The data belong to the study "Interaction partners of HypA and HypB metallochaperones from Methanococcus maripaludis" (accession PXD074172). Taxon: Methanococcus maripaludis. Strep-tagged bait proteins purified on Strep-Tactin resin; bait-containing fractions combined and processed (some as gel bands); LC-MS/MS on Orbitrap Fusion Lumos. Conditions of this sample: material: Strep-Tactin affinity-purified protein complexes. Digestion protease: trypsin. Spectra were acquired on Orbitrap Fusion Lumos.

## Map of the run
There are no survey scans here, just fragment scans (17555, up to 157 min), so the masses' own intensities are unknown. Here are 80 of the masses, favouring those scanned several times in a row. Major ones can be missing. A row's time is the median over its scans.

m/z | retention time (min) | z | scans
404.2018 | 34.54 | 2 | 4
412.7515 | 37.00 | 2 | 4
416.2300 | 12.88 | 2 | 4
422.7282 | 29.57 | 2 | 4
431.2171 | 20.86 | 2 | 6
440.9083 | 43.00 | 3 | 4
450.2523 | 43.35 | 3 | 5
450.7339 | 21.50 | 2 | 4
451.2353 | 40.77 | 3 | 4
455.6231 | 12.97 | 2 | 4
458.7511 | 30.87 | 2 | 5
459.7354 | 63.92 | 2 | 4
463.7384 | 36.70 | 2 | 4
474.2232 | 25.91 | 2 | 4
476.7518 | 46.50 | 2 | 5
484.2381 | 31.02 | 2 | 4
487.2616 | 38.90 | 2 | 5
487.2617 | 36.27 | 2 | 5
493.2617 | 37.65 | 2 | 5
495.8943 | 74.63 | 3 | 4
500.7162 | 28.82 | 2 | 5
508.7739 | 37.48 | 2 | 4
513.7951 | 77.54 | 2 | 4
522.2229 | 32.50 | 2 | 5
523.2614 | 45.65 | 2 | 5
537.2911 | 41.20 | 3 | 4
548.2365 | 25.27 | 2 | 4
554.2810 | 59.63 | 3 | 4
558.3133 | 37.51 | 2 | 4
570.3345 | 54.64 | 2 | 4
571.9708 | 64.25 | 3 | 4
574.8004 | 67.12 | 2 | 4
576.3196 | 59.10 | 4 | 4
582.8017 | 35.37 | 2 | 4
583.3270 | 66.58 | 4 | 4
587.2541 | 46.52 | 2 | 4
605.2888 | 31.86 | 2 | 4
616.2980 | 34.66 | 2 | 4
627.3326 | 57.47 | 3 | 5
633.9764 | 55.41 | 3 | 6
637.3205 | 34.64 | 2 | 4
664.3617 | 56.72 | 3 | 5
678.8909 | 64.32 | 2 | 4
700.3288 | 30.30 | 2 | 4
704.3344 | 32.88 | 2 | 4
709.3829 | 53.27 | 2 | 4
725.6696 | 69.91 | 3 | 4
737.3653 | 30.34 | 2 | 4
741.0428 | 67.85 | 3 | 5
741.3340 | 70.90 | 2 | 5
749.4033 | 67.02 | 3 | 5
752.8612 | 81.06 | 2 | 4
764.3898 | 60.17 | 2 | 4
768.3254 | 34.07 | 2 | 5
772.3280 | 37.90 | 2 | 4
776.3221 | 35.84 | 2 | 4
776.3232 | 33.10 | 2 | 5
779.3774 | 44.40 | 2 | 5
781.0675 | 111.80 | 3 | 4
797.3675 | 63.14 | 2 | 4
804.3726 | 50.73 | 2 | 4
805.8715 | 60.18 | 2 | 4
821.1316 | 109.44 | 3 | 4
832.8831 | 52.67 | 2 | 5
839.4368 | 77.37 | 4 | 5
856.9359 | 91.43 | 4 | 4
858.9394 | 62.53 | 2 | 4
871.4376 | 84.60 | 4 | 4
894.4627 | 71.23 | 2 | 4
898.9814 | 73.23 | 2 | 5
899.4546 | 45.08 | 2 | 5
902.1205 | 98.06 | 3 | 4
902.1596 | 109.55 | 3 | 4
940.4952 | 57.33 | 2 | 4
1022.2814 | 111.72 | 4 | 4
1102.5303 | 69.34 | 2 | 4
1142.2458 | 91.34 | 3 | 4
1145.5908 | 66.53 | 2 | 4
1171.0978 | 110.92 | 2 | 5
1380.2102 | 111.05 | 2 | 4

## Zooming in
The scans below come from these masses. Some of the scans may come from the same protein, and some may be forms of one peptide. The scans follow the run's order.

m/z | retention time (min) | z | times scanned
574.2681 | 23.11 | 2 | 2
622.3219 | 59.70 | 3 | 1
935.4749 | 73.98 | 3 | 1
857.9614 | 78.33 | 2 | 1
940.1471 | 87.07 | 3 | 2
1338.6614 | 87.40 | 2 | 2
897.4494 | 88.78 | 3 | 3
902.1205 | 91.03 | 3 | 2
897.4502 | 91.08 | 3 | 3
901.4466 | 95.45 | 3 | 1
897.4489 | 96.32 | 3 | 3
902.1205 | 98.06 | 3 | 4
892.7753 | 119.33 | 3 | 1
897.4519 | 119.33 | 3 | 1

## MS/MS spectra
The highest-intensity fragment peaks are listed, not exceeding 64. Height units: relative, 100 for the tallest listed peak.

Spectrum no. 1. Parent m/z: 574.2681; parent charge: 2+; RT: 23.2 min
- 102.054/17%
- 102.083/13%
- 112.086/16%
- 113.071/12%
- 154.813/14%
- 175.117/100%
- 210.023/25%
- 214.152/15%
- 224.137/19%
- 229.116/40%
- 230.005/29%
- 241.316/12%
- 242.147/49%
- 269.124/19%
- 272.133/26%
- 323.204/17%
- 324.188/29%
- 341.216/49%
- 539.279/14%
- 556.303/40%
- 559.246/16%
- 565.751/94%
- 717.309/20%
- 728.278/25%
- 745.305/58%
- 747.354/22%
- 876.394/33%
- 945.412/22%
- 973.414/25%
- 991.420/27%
Fragment matches: 175.117 y1 +R; 747.354 y7; 876.394 y8 +E; 991.420 y9 +D; 272.133 b2 +RD; 559.246 b5 +EAS; 745.305 b7 +GE; 973.414 b9 +VE; 728.278 b7-NH3; 717.309 a7; 945.412 a9; 565.751 precursor-NH3²⁺; 229.116 int EV; 102.054 imm. E; 112.086 imm. R-NH3
Ranking: {"RDEASGEVER": "99%"}
From: Transitional endoplasmic reticulum ATPase (HNP88_000152, A0A7J9P876)

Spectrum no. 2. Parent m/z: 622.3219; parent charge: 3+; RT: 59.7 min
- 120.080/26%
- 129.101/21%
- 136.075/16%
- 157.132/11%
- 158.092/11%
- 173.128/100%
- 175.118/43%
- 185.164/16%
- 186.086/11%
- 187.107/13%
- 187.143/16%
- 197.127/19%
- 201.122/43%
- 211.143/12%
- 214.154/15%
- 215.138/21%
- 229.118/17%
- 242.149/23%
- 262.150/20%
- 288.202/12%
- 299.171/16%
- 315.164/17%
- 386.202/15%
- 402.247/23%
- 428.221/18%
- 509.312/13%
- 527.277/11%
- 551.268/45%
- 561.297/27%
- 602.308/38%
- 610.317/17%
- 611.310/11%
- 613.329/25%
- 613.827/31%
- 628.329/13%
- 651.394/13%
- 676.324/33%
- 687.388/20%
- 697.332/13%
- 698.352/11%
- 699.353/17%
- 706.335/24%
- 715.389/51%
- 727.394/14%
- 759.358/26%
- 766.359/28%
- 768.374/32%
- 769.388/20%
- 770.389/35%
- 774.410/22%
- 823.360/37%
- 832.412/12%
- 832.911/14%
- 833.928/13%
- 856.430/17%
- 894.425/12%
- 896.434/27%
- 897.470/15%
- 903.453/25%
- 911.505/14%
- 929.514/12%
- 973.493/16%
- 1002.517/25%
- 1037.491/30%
Fragment matches: 175.118 y1 +R; 262.150 y2 +S; 561.297 y5 +GLE; 676.324 y6 +D; 823.360 y7 +M[+15.9949]; 1037.491 y9 +TL; 602.308 b5; 715.389 b6 +L; 929.514 b8 +LT; 158.092 y1-NH3; 759.358 y7-CH4SO; 973.493 y9-CH4SO; 229.118 b4-NH3²⁺; 651.394 b6-CH4SO; 911.505 b8-H2O; 299.171 int VAQ
Ranking: {"RM[+15.9949]VAQLLTLM[+15.9949]DGLESR": "99%"}
From: Transitional endoplasmic reticulum ATPase (HNP88_000152, A0A7J9P876)

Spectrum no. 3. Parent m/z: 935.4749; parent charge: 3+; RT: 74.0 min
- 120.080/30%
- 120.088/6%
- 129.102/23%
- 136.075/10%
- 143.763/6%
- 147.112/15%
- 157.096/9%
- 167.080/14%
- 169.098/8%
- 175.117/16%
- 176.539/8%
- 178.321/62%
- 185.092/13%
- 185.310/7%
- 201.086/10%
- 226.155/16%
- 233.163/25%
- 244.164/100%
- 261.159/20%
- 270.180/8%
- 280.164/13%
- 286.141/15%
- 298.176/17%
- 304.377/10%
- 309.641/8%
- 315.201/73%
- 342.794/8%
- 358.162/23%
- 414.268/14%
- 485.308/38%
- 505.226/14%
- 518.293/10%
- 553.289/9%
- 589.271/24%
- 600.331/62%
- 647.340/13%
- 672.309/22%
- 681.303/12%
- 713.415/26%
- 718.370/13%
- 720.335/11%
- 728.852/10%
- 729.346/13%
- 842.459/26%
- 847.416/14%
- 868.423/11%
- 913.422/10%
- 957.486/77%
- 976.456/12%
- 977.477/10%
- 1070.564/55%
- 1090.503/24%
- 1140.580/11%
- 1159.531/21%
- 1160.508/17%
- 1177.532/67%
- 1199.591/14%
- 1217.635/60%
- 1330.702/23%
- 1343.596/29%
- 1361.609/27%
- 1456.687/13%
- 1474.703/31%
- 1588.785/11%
Fragment matches: 147.112 y1 +K; 244.164 y2 +P; 315.201 y3 +A; 414.268 y4 +V; 485.308 y5 +A; 600.331 y6 +D; 713.415 y7 +I; 842.459 y8 +E; 957.486 y9 +D; 1070.564 y10 +I; 1217.635 y11 +F; 1330.702 y12 +I; 518.293 b4; 647.340 b5 +E; 718.370 b6 +A; 847.416 b7 +E; 976.456 b8 +E; 1090.503 b9 +N; 1177.532 b10 +S; 589.271 b10²⁺; 1361.609 b12 +PS; 681.303 b12²⁺; 1474.703 b13 +I; 129.102 y1-H2O; 226.155 y2-H2O; 298.176 y3-NH3; 1199.591 y22-H2O²⁺; 1159.531 b10-H2O; 1160.508 b10-NH3; 1343.596 b12-H2O; 672.309 b12-H2O²⁺; 1456.687 b13-H2O; 728.852 b13-H2O²⁺; 729.346 b13-NH3²⁺; 157.096 int SP-CO; 167.080 int SP-H2O; 169.098 int AP; 185.092 int SP; 201.086 int EA; 233.163 int IF-CO; 261.159 int IF; 286.141 int DAV; 358.162 int IDE; 505.226 int FIDE; 120.080 imm. F
Ranking: {"KIFEEAEENSPSIIFIDEIDAVAPK": "99%"}
From: Transitional endoplasmic reticulum ATPase (HNP88_000152, A0A7J9P876)

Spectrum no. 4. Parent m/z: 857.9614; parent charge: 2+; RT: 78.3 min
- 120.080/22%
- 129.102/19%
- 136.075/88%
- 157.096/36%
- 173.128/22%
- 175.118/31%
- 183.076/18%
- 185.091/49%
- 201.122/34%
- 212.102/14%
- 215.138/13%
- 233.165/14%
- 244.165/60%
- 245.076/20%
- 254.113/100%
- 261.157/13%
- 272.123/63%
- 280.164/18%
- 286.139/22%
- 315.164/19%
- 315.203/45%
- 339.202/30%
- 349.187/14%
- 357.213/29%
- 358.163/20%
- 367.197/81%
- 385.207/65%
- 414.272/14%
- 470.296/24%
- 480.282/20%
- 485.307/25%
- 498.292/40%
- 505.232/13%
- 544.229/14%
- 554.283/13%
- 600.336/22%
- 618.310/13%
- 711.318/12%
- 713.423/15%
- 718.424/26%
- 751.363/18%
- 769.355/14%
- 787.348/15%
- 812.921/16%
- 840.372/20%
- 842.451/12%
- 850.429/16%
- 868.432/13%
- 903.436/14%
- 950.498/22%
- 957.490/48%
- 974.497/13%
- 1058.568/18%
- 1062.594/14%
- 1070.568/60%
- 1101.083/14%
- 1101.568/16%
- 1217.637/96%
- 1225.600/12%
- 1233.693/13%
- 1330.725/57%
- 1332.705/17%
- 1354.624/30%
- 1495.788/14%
Compared with scan 3, this peptide measures about 1089.49 Da lighter. Shared peaks include that scan's y5, y6, y7, y8, y9, y10, y11 and y12. Moved by the same mass: that scan's b13 to 385.207 (b4 here).
Fragment matches: 244.165 y2 +PK; 315.203 y3 +A; 414.272 y4 +V; 485.307 y5 +A; 600.336 y6 +D; 713.423 y7 +I; 842.451 y8 +E; 957.490 y9 +D; 1070.568 y10 +I; 1217.637 y11 +F; 1330.725 y12 +I; 185.091 b2 +SP; 272.123 b3 +S; 385.207 b4 +I; 498.292 b5 +I; 129.102 y1-H2O; 254.113 b3-H2O; 367.197 b4-H2O; 480.282 b5-H2O; 157.096 a2; 357.213 a4; 470.296 a5; 173.128 int SI-CO; 201.122 int SI; 233.165 int IF-CO; 245.076 int DE; 261.157 int IF; 286.139 int DAV; 339.202 int AVAP; 358.163 int IDE; 120.080 imm. F
Ranking: {"SPSIIFIDEIDAVAPK": "99%"}
From: Transitional endoplasmic reticulum ATPase (HNP88_000152, A0A7J9P876)

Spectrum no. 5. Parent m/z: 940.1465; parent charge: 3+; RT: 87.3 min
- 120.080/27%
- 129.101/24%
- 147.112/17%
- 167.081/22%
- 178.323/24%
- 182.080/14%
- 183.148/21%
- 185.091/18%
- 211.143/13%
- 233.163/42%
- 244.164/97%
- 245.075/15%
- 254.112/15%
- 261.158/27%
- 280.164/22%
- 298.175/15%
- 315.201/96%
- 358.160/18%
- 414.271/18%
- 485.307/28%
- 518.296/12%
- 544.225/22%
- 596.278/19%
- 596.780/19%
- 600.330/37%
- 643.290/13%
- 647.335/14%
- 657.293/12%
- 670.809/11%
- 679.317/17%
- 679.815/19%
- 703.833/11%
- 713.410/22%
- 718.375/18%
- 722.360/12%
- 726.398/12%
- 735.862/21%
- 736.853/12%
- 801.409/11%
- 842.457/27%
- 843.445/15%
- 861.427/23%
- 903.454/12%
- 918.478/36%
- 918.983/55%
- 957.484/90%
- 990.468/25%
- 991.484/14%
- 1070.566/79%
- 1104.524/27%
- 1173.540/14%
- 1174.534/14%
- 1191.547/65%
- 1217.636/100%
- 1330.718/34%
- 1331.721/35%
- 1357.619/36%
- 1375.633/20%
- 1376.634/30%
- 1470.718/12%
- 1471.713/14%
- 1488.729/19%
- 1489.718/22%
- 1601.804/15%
Compared with scan 3, the neutral mass is about 14.01 Da heavier. Recurring here: scan 3's y5, y6, y7, y8, y9, y10, y11 and y12. Shifted by that mass, divided by the ion's charge: scan 3's b7 to 861.427, b8 to 990.468, b9 to 1104.524, b10 to 1191.547, b10²⁺ to 596.278.
Fragment matches: 147.112 y1 +K; 244.164 y2 +P; 315.201 y3 +A; 414.271 y4 +V; 485.307 y5 +A; 600.330 y6 +D; 713.410 y7 +I; 842.457 y8 +E; 957.484 y9 +D; 1070.566 y10 +I; 1217.636 y11 +F; 1330.718 y12 +I; 518.296 b4; 647.335 b5 +E; 718.375 b6 +A; 861.427 b7 +E[+14.0157]; 990.468 b8 +E; 1104.524 b9 +N; 1191.547 b10 +S; 596.278 b10²⁺; 1375.633 b12 +PS; 1488.729 b13 +I; 1601.804 b14 +I; 801.409 b14²⁺; 129.101 y1-H2O; 298.175 y3-NH3; 1173.540 b10-H2O; 1174.534 b10-NH3; 1357.619 b12-H2O; 679.317 b12-H2O²⁺; 1470.718 b13-H2O; 735.862 b13-H2O²⁺; 167.081 int SP-H2O; 185.091 int SP; 233.163 int IF-CO; 245.075 int DE; 261.158 int IF; 358.160 int IDE; 120.080 imm. F; 596.780 b10²⁺ 13C; 679.815 b12-H2O²⁺ 13C; 1331.721 y12 13C; 1376.634 b12 13C; 1471.713 b13-H2O 13C
Ranking: {"KIFEEAE[+14.0157]ENSPSIIFIDEIDAVAPK": "85%", "KIFEEAEE[+14.0157]NSPSIIFIDEIDAVAPK": "5%"}
Too few site-determining ions to place the modification firmly.
From: Transitional endoplasmic reticulum ATPase (HNP88_000152, A0A7J9P876)

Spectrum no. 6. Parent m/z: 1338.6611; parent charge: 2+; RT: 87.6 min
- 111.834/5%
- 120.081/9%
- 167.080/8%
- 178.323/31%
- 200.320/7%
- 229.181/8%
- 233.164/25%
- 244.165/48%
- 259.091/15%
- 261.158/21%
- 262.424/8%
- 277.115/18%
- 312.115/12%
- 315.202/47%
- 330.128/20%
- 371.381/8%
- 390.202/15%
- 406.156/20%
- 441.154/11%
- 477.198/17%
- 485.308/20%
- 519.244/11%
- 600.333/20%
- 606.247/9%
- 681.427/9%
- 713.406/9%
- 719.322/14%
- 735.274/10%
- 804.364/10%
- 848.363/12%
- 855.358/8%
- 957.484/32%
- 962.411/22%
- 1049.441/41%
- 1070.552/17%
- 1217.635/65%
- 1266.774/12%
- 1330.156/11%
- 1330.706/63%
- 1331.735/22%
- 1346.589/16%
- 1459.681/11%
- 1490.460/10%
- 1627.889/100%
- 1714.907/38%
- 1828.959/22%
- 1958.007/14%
Relative to scan 3, this peptide measures about 128.10 Da lighter. Recurring here: that scan's y3, y5, y6, y7, y9, y10, y11 and y12. Moved by the same mass: that scan's b4 to 390.202 (b3 here), b5 to 519.244 (b4 here), b7 to 719.322 (b6 here), b8 to 848.363 (b7 here), b9 to 962.411 (b8 here).
Fragment matches: 244.165 y2 +PK; 315.202 y3 +A; 485.308 y5 +AV; 600.333 y6 +D; 713.406 y7 +I; 957.484 y9 +DE; 1070.552 y10 +I; 1217.635 y11 +F; 1330.706 y12 +I; 1627.889 y15 +PSI; 1714.907 y16 +S; 1828.959 y17 +N; 1958.007 y18 +E; 261.158 b2 +IF; 390.202 b3 +E; 519.244 b4 +E; 719.322 b6 +AE; 848.363 b7 +E; 962.411 b8 +N; 1049.441 b9 +S; 1346.589 b12 +PSI; 1459.681 b13 +I; 233.164 a2; 1330.156 precursor-NH3²⁺; 259.091 int EE; 277.115 int FE; 312.115 int EEA-H2O; 330.128 int EEA; 406.156 int FEE; 477.198 int FEEA; 120.081 imm. F
Ranking: {"IFEEAEENSPSIIFIDEIDAVAPK": "99%"}
From: Transitional endoplasmic reticulum ATPase (HNP88_000152, A0A7J9P876)

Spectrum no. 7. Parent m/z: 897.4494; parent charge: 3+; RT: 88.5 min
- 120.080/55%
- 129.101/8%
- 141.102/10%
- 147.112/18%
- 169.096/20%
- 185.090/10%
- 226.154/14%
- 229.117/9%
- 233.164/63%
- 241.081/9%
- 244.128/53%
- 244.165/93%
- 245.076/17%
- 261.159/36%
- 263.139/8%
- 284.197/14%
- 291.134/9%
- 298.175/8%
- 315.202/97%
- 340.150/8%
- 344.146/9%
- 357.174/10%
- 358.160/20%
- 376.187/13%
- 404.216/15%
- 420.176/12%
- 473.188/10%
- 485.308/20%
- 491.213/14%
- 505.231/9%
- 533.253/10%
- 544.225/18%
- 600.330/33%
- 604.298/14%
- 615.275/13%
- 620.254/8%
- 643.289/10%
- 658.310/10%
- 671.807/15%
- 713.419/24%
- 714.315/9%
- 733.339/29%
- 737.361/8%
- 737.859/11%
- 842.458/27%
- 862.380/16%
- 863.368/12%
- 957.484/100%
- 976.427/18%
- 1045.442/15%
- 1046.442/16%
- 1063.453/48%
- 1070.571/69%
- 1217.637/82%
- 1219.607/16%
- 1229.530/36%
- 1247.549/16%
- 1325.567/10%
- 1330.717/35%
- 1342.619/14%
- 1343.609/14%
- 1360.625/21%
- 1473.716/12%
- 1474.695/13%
Relative to scan 6, the neutral mass is about 14.02 Da heavier. Recurring here: that scan's y3, y5, y6, y7, y9, y10, y11 and y12. Shifted by that mass: scan 6's b3 to 404.216, b4 to 533.253, b6 to 733.339, b7 to 862.380, b8 to 976.427.
Fragment matches: 147.112 y1 +K; 244.165 y2 +P; 315.202 y3 +A; 485.308 y5 +AV; 600.330 y6 +D; 713.419 y7 +I; 842.458 y8 +E; 957.484 y9 +D; 1070.571 y10 +I; 1217.637 y11 +F; 1330.717 y12 +I; 261.159 b2 +IF; 404.216 b3 +E[+14.0157]; 533.253 b4 +E; 604.298 b5 +A; 733.339 b6 +E; 862.380 b7 +E; 976.427 b8 +N; 1063.453 b9 +S; 1247.549 b11 +PS; 1360.625 b12 +I; 1473.716 b13 +I; 129.101 y1-H2O; 226.154 y2-H2O; 298.175 y3-NH3; 1045.442 b9-H2O; 1046.442 b9-NH3; 1229.530 b11-H2O; 1342.619 b12-H2O; 1343.609 b12-NH3; 233.164 a2; 141.102 int AP-CO; 169.096 int AP; 185.090 int SP; 229.117 int ID; 245.076 int DE; 263.139 int FE[+14.0157]-CO; 291.134 int FE[+14.0157]; 340.150 int IDE-H2O; 344.146 int E[+14.0157]EA; 357.174 int DAVA; 358.160 int IDE; 376.187 int FID; 420.176 int FE[+14.0157]E; 473.188 int E[+14.0157]EAE; 491.213 int FE[+14.0157]EA; 505.231 int FIDE; 120.080 imm. F
Ranking: {"IFE[+14.0157]EAEENSPSIIFIDEIDAVAPK": "85%"}
From: Transitional endoplasmic reticulum ATPase (HNP88_000152, A0A7J9P876)

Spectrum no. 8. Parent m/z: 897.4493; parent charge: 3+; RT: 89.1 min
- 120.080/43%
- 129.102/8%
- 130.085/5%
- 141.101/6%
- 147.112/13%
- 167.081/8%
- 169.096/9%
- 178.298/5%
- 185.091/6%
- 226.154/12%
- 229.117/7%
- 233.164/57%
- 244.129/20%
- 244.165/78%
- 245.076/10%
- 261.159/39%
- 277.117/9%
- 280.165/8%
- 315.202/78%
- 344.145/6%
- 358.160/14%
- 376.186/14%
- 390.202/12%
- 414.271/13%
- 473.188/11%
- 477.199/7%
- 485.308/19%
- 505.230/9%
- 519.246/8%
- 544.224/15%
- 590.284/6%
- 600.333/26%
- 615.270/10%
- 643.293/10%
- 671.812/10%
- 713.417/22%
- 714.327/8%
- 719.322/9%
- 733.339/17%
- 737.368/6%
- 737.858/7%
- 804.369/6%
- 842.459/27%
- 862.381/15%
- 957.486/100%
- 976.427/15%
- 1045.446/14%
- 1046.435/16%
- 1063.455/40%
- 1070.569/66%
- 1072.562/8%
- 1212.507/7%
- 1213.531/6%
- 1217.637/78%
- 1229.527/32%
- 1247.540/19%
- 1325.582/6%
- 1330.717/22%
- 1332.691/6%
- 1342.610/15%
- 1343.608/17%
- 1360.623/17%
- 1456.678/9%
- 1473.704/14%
Same precursor as scan 7. A modification may sit on another residue here, which would move the fragments between the two sites. The peaks in common include that scan's y5, y6, y7, y8, y9, y10, y11 and y12.
Fragment matches: 147.112 y1 +K; 244.165 y2 +P; 315.202 y3 +A; 414.271 y4 +V; 485.308 y5 +A; 600.333 y6 +D; 713.417 y7 +I; 842.459 y8 +E; 957.486 y9 +D; 1070.569 y10 +I; 1217.637 y11 +F; 1330.717 y12 +I; 261.159 b2 +IF; 390.202 b3 +E; 519.246 b4 +E; 590.284 b5 +A; 733.339 b6 +E[+14.0157]; 862.381 b7 +E; 976.427 b8 +N; 1063.455 b9 +S; 1247.540 b11 +PS; 1360.623 b12 +I; 1473.704 b13 +I; 129.102 y1-H2O; 130.085 y1-NH3; 226.154 y2-H2O; 1045.446 b9-H2O; 1046.435 b9-NH3; 1229.527 b11-H2O; 1342.610 b12-H2O; 1343.608 b12-NH3; 1456.678 b13-NH3; 233.164 a2; 141.101 int AP-CO; 167.081 int SP-H2O; 169.096 int AP; 185.091 int SP; 229.117 int ID; 245.076 int DE; 277.117 int FE; 344.145 int EAE[+14.0157]; 358.160 int IDE; 376.186 int FID; 473.188 int EEAE[+14.0157]; 477.199 int FEEA; 505.230 int FIDE; 120.080 imm. F
Ranking: {"IFEEAE[+14.0157]ENSPSIIFIDEIDAVAPK": "55%", "IFEEAEE[+14.0157]NSPSIIFIDEIDAVAPK": "35%"}
Too few site-determining ions to place the modification firmly.
From: Transitional endoplasmic reticulum ATPase (HNP88_000152, A0A7J9P876)

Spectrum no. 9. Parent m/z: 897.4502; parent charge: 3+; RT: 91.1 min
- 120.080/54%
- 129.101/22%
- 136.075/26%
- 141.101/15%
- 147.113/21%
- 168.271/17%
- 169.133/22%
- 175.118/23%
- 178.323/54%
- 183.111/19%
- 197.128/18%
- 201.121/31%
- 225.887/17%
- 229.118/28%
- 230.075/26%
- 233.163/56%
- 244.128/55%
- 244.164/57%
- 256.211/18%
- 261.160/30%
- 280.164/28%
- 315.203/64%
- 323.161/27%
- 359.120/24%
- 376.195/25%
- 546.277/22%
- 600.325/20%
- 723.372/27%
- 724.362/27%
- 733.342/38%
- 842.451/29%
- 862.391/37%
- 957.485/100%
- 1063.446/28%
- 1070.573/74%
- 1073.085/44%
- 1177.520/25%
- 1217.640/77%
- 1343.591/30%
Fragment matches: 147.113 y1 +K; 244.164 y2 +P; 315.203 y3 +A; 600.325 y6 +DAV; 842.451 y8 +EI; 957.485 y9 +D; 1070.573 y10 +I; 1217.640 y11 +F; 261.160 b2 +IF; 733.342 b6; 862.391 b7 +E; 1063.446 b9 +NS; 129.101 y1-H2O; 1343.591 b12-NH3; 233.163 a2; 183.111 int SI-H2O; 201.121 int SI; 229.118 int ID; 120.080 imm. F
Ranking: {"IFEEAE[+14.0157]ENSPSIIFIDEIDAVAPK": "30%", "IFE[+14.0157]EAEENSPSIIFIDEIDAVAPK": "25%", "IFEE[+14.0157]AEENSPSIIFIDEIDAVAPK": "25%"}
Too few site-determining ions to place the modification firmly.
From: Transitional endoplasmic reticulum ATPase (HNP88_000152, A0A7J9P876)

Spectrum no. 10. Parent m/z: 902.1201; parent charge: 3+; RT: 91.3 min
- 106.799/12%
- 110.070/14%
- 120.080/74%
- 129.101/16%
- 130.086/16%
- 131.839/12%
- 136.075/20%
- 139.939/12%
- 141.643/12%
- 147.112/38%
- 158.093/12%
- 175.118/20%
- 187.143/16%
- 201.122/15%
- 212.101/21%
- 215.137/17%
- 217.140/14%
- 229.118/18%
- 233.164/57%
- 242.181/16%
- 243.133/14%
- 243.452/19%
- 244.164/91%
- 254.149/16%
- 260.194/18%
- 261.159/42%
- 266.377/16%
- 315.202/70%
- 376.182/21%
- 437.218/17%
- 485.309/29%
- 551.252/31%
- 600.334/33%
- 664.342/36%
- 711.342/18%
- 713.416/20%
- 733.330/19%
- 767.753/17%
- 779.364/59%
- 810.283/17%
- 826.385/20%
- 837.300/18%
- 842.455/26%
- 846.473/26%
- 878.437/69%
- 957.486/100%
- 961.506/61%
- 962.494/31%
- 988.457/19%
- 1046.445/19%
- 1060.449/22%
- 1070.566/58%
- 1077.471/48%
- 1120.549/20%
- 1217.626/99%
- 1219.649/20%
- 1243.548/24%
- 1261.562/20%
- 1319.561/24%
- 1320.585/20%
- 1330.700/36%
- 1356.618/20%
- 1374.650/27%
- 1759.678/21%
Fragment matches: 147.112 y1 +K; 244.164 y2 +P; 315.202 y3 +A; 485.309 y5 +AV; 600.334 y6 +D; 713.416 y7 +I; 842.455 y8 +E; 957.486 y9 +D; 1070.566 y10 +I; 1217.626 y11 +F; 1330.700 y12 +I; 261.159 b2 +IF; 733.330 b6; 1077.471 b9 +E[+14.0157]NS; 1261.562 b11 +PS; 1374.650 b12 +I; 129.101 y1-H2O; 130.086 y1-NH3; 1060.449 b9-NH3; 1243.548 b11-H2O; 1356.618 b12-H2O; 233.164 a2; 201.122 int SI; 215.137 int EI-CO; 229.118 int ID; 243.133 int EI; 120.080 imm. F
Ranking: {"IFEEAE[+14.0157]E[+14.0157]NSPSIIFIDEIDAVAPK": "25%", "IFE[+14.0157]EAEE[+14.0157]NSPSIIFIDEIDAVAPK": "25%", "IFEE[+14.0157]AEE[+14.0157]NSPSIIFIDEIDAVAPK": "25%"}
Too few site-determining ions to place the modification firmly.
From: Transitional endoplasmic reticulum ATPase (HNP88_000152, A0A7J9P876), if the peptide is right

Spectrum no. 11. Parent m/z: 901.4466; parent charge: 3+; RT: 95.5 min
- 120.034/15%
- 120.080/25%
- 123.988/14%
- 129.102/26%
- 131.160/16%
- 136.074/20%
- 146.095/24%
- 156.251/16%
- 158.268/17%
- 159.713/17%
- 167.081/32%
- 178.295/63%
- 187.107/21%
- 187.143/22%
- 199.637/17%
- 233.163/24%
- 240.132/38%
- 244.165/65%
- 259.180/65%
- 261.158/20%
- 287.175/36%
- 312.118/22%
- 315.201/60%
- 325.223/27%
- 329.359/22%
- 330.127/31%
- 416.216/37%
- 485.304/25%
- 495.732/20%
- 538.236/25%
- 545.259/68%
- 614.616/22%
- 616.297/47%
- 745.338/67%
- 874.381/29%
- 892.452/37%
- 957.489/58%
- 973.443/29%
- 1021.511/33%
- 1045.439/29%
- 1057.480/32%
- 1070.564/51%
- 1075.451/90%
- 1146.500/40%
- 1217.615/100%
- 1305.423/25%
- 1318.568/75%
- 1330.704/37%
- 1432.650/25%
Against scan 6, the neutral mass is about 26.01 Da heavier. Recurring here: that scan's y2, y3, y5, y9, y10 and y12. Moved by the same mass: that scan's b2 to 287.175, b3 to 416.216, b4 to 545.259, b6 to 745.338, b7 to 874.381.
Fragment matches: 244.165 y2 +PK; 315.201 y3 +A; 485.304 y5 +AV; 957.489 y9; 1070.564 y10 +I; 1330.704 y12 +IF; 287.175 b2 +[+26.0157]-IF; 416.216 b3 +E; 545.259 b4 +E; 616.297 b5 +A; 745.338 b6 +E; 874.381 b7 +E; 1075.451 b9 +NS; 129.102 y1-H2O; 259.180 a2; 233.163 int IF-CO; 261.158 int IF; 312.118 int EEA-H2O; 330.127 int EEA; 120.080 imm. F
Ranking: {"[+26.0157]-IFEEAEENSPSIIFIDEIDAVAPK": "90%"}
From: Transitional endoplasmic reticulum ATPase (HNP88_000152, A0A7J9P876)

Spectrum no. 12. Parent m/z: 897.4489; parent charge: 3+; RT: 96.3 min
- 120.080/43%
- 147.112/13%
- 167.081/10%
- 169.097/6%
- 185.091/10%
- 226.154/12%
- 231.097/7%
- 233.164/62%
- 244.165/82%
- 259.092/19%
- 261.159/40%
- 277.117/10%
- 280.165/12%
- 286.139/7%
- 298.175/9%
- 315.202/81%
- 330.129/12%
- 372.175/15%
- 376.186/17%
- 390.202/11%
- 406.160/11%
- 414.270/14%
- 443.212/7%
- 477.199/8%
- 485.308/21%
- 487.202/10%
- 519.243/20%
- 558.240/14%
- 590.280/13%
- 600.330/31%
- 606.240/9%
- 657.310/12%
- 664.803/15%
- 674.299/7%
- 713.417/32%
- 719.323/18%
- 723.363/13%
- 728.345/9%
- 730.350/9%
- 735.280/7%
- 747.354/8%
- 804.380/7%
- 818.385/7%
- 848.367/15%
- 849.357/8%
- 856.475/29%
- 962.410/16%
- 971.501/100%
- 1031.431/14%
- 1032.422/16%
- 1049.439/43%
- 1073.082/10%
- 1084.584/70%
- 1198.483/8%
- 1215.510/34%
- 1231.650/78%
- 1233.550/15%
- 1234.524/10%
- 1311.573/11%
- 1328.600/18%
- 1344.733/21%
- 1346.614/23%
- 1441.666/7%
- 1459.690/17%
Same precursor as scan 7, but 8 min later. A modification may sit on another residue here, which would move the fragments between the two sites. Recurring here: scan 7's b2, y1, y2, y3, y5, y6 and y7.
Fragment matches: 147.112 y1 +K; 244.165 y2 +P; 315.202 y3 +A; 414.270 y4 +V; 485.308 y5 +A; 600.330 y6 +D; 713.417 y7 +I; 856.475 y8 +E[+14.0157]; 971.501 y9 +D; 1084.584 y10 +I; 1231.650 y11 +F; 1344.733 y12 +I; 261.159 b2 +IF; 390.202 b3 +E; 519.243 b4 +E; 590.280 b5 +A; 719.323 b6 +E; 848.367 b7 +E; 962.410 b8 +N; 1049.439 b9 +S; 1346.614 b12 +PSI; 1459.690 b13 +I; 226.154 y2-H2O; 298.175 y3-NH3; 1031.431 b9-H2O; 1032.422 b9-NH3; 1215.510 b11-H2O; 1328.600 b12-H2O; 233.164 a2; 167.081 int SP-H2O; 169.097 int AP; 185.091 int SP; 231.097 int EE-CO; 259.092 int EE; 277.117 int FE; 286.139 int DAV; 330.129 int EEA; 372.175 int IDE[+14.0157]; 376.186 int FID; 406.160 int FEE; 443.212 int E[+14.0157]IDA; 477.199 int FEEA; 487.202 int DE[+14.0157]ID; 120.080 imm. F
Ranking: {"IFEEAEENSPSIIFIDE[+14.0157]IDAVAPK": "90%"}
From: Transitional endoplasmic reticulum ATPase (HNP88_000152, A0A7J9P876)

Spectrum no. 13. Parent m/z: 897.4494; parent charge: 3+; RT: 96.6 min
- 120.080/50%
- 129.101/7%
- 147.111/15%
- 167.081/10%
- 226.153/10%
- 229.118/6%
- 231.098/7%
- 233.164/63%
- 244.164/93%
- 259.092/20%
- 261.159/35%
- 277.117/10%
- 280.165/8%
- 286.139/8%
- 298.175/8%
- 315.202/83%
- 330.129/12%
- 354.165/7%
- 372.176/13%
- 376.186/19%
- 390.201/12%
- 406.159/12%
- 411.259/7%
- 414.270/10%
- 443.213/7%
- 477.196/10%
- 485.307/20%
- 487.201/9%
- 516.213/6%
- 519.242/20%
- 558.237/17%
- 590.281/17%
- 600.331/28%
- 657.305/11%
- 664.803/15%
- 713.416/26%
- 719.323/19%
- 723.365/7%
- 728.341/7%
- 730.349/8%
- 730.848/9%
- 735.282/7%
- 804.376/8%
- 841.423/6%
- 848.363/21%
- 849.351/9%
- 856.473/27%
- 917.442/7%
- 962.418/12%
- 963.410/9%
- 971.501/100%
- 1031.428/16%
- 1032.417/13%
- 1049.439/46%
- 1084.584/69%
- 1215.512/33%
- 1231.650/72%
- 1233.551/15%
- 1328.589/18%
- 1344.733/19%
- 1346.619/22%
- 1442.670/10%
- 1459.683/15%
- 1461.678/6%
Same precursor as scan 7, but 8 min later. A modification may sit on another residue here, which would move the fragments between the two sites. Shared peaks include scan 7's b2, y1, y2, y3, y5, y6 and y7.
Fragment matches: 147.111 y1 +K; 244.164 y2 +P; 315.202 y3 +A; 414.270 y4 +V; 485.307 y5 +A; 600.331 y6 +D; 713.416 y7 +I; 856.473 y8 +E[+14.0157]; 971.501 y9 +D; 1084.584 y10 +I; 1231.650 y11 +F; 1344.733 y12 +I; 261.159 b2 +IF; 390.201 b3 +E; 519.242 b4 +E; 590.281 b5 +A; 719.323 b6 +E; 848.363 b7 +E; 1049.439 b9 +NS; 1459.683 b13; 129.101 y1-H2O; 226.153 y2-H2O; 298.175 y3-NH3; 1031.428 b9-H2O; 1032.417 b9-NH3; 1215.512 b11-H2O; 1328.589 b12-H2O; 1442.670 b13-NH3; 233.164 a2; 229.118 int ID; 231.098 int EE-CO; 259.092 int EE; 277.117 int FE; 286.139 int DAV; 330.129 int EEA; 354.165 int IDE[+14.0157]-H2O; 372.176 int IDE[+14.0157]; 376.186 int FID; 406.159 int FEE; 411.259 int PSII; 443.213 int E[+14.0157]IDA; 477.196 int FEEA; 487.201 int DE[+14.0157]ID; 120.080 imm. F
Ranking: {"IFEEAEENSPSIIFIDE[+14.0157]IDAVAPK": "90%"}
From: Transitional endoplasmic reticulum ATPase (HNP88_000152, A0A7J9P876)

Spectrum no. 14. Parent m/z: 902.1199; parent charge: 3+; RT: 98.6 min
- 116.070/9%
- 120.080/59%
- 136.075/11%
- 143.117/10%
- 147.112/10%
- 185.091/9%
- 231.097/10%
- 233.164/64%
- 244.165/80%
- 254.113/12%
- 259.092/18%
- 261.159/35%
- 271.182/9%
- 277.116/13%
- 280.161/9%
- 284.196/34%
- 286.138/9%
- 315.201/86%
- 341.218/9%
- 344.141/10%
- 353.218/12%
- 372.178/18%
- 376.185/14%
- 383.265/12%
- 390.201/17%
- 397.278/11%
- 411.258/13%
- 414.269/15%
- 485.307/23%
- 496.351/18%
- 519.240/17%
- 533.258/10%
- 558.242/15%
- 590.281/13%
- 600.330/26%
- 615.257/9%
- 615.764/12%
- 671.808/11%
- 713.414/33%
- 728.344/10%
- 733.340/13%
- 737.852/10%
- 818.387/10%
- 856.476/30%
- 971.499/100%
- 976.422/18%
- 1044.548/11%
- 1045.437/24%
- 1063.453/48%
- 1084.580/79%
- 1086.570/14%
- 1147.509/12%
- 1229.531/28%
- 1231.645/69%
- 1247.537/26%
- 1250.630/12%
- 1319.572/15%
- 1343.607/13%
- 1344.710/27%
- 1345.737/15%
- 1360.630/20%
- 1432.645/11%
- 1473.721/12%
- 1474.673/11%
Against scan 7, the neutral mass is about 14.01 Da heavier. Shared peaks include scan 7's b12, b13, y1, y2, y3, y5, y6 and y7. Shifted by that mass: that scan's y8 to 856.476, y9 to 971.499, y10 to 1084.580, y11 to 1231.645.
Fragment matches: 147.112 y1 +K; 244.165 y2 +P; 315.201 y3 +A; 414.269 y4 +V; 485.307 y5 +A; 600.330 y6 +D; 713.414 y7 +I; 856.476 y8 +E[+14.0157]; 971.499 y9 +D; 1084.580 y10 +I; 1231.645 y11 +F; 261.159 b2 +IF; 390.201 b3 +E; 519.240 b4 +E; 590.281 b5 +A; 733.340 b6 +E[+14.0157]; 976.422 b8 +EN; 1063.453 b9 +S; 1247.537 b11 +PS; 1360.630 b12 +I; 1473.721 b13 +I; 1045.437 b9-H2O; 1229.531 b11-H2O; 1343.607 b12-NH3; 233.164 a2; 185.091 int SP; 231.097 int EE-CO; 259.092 int EE; 277.116 int FE; 286.138 int DAV; 372.178 int IDE[+14.0157]; 376.185 int FID; 411.258 int PSII; 120.080 imm. F
Ranking: {"IFEEAE[+14.0157]ENSPSIIFIDE[+14.0157]IDAVAPK": "75%", "IFEE[+14.0157]AEENSPSIIFIDE[+14.0157]IDAVAPK": "10%", "IFEEAEE[+14.0157]NSPSIIFIDE[+14.0157]IDAVAPK": "5%"}
Too few site-determining ions to place the modification firmly.
From: Transitional endoplasmic reticulum ATPase (HNP88_000152, A0A7J9P876)

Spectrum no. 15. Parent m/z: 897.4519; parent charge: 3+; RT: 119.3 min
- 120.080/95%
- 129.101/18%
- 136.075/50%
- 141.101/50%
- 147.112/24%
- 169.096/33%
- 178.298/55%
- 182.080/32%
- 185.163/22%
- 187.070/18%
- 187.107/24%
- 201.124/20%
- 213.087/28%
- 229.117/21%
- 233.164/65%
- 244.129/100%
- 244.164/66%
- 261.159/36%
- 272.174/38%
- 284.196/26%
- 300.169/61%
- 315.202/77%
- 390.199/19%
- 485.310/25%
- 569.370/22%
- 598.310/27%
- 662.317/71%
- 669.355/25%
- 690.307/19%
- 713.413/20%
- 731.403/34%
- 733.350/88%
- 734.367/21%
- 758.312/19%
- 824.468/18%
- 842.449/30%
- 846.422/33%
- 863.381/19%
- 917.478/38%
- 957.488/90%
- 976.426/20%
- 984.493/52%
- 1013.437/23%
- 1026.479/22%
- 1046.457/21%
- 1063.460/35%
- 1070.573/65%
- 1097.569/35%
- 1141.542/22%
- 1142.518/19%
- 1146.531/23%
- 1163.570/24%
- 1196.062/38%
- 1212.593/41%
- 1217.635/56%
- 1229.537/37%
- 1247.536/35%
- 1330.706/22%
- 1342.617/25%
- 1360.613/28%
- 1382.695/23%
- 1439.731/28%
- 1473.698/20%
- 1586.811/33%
Fragment matches: 147.112 y1 +K; 244.164 y2 +P; 315.202 y3 +A; 485.310 y5 +AV; 713.413 y7 +ID; 842.449 y8 +E; 957.488 y9 +D; 1070.573 y10 +I; 1217.635 y11 +F; 1330.706 y12 +I; 261.159 b2 +IF; 390.199 b3 +E; 733.350 b6 +EAE[+14.0157]; 976.426 b8 +EN; 1063.460 b9 +S; 1247.536 b11 +PS; 1360.613 b12 +I; 1473.698 b13 +I; 129.101 y1-H2O; 1142.518 b10-H2O; 1229.537 b11-H2O; 1342.617 b12-H2O; 233.164 a2; 141.101 int AP-CO; 169.096 int AP; 187.070 int DA; 201.124 int SI; 229.117 int ID; 120.080 imm. F
Ranking: {"IFEEAE[+14.0157]ENSPSIIFIDEIDAVAPK": "40%", "IFEE[+14.0157]AEENSPSIIFIDEIDAVAPK": "35%", "IFEEAEE[+14.0157]NSPSIIFIDEIDAVAPK": "15%"}
Too few site-determining ions to place the modification firmly.
From: Transitional endoplasmic reticulum ATPase (HNP88_000152, A0A7J9P876)

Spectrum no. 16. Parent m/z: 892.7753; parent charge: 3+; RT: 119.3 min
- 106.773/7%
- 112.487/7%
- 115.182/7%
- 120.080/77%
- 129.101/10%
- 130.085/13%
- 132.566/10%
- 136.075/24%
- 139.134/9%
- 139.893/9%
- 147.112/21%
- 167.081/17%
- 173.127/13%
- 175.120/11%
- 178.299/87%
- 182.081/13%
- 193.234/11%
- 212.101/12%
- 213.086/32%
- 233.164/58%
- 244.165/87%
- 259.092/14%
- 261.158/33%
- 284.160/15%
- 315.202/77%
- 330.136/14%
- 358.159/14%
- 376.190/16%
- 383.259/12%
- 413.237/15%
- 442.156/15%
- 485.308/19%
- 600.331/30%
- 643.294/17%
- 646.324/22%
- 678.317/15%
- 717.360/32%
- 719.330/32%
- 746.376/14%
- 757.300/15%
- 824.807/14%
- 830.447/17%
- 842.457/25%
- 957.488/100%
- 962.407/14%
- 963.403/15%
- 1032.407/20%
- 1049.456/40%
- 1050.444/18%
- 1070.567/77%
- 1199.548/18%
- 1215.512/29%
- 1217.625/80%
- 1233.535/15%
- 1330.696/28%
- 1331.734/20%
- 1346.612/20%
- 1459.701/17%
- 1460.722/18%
Same neutral mass as scan 6, at another charge, but 32 min later. Shared peaks include scan 6's b13, y2, y3, y5, y6, y9, y10 and y11.
Fragment matches: 147.112 y1 +K; 244.165 y2 +P; 315.202 y3 +A; 485.308 y5 +AV; 600.331 y6 +D; 842.457 y8 +EI; 957.488 y9 +D; 1070.567 y10 +I; 1217.625 y11 +F; 261.158 b2 +IF; 719.330 b6; 962.407 b8 +EN; 1049.456 b9 +S; 1233.535 b11 +PS; 1346.612 b12 +I; 1459.701 b13 +I; 129.101 y1-H2O; 130.085 y1-NH3; 1032.407 b9-NH3; 1215.512 b11-H2O; 233.164 a2; 259.092 int EE; 358.159 int IDE; 120.080 imm. F; 963.403 b8 13C
Ranking: {"IFEEAEENSPSIIFIDEIDAVAPK": "99%"}
From: Transitional endoplasmic reticulum ATPase (HNP88_000152, A0A7J9P876)

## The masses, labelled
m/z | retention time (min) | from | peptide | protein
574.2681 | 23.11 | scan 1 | RDEASGEVER | Transitional endoplasmic reticulum ATPase (A0A7J9P876)
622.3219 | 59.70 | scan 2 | RM[+15.9949]VAQLLTLM[+15.9949]DGLESR | Transitional endoplasmic reticulum ATPase (A0A7J9P876)
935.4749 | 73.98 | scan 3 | KIFEEAEENSPSIIFIDEIDAVAPK | Transitional endoplasmic reticulum ATPase (A0A7J9P876)
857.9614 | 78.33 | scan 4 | SPSIIFIDEIDAVAPK | Transitional endoplasmic reticulum ATPase (A0A7J9P876)
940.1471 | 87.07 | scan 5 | KIFEEAE[+14.0157]ENSPSIIFIDEIDAVAPK (site uncertain) | Transitional endoplasmic reticulum ATPase (A0A7J9P876)
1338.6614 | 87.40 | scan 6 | IFEEAEENSPSIIFIDEIDAVAPK | Transitional endoplasmic reticulum ATPase (A0A7J9P876)
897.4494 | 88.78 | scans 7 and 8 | IFE[+14.0157]EAEENSPSIIFIDEIDAVAPK | Transitional endoplasmic reticulum ATPase (A0A7J9P876)
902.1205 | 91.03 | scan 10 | IFEEAE[+14.0157]E[+14.0157]NSPSIIFIDEIDAVAPK (only a guess) | Transitional endoplasmic reticulum ATPase (A0A7J9P876), if the peptide is right
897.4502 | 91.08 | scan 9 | IFEEAE[+14.0157]ENSPSIIFIDEIDAVAPK (site uncertain) | Transitional endoplasmic reticulum ATPase (A0A7J9P876)
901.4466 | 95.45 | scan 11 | [+26.0157]-IFEEAEENSPSIIFIDEIDAVAPK | Transitional endoplasmic reticulum ATPase (A0A7J9P876)
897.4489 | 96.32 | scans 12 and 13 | IFEEAEENSPSIIFIDE[+14.0157]IDAVAPK | Transitional endoplasmic reticulum ATPase (A0A7J9P876)
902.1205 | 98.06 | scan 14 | IFEEAE[+14.0157]ENSPSIIFIDE[+14.0157]IDAVAPK (site uncertain) | Transitional endoplasmic reticulum ATPase (A0A7J9P876)
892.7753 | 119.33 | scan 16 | IFEEAEENSPSIIFIDEIDAVAPK | Transitional endoplasmic reticulum ATPase (A0A7J9P876)
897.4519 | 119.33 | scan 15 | IFEEAE[+14.0157]ENSPSIIFIDEIDAVAPK (site uncertain) | Transitional endoplasmic reticulum ATPase (A0A7J9P876)

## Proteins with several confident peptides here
- Scans 1, 2, 3, 4, 5, 6, 7, 8, 9, 11, 12, 13, 14, 15 and 16: 5 peptides of Transitional endoplasmic reticulum ATPase (HNP88_000152, A0A7J9P876). These scans cover residues 261-311 of its 788 residues. Scan 10 may belong here too.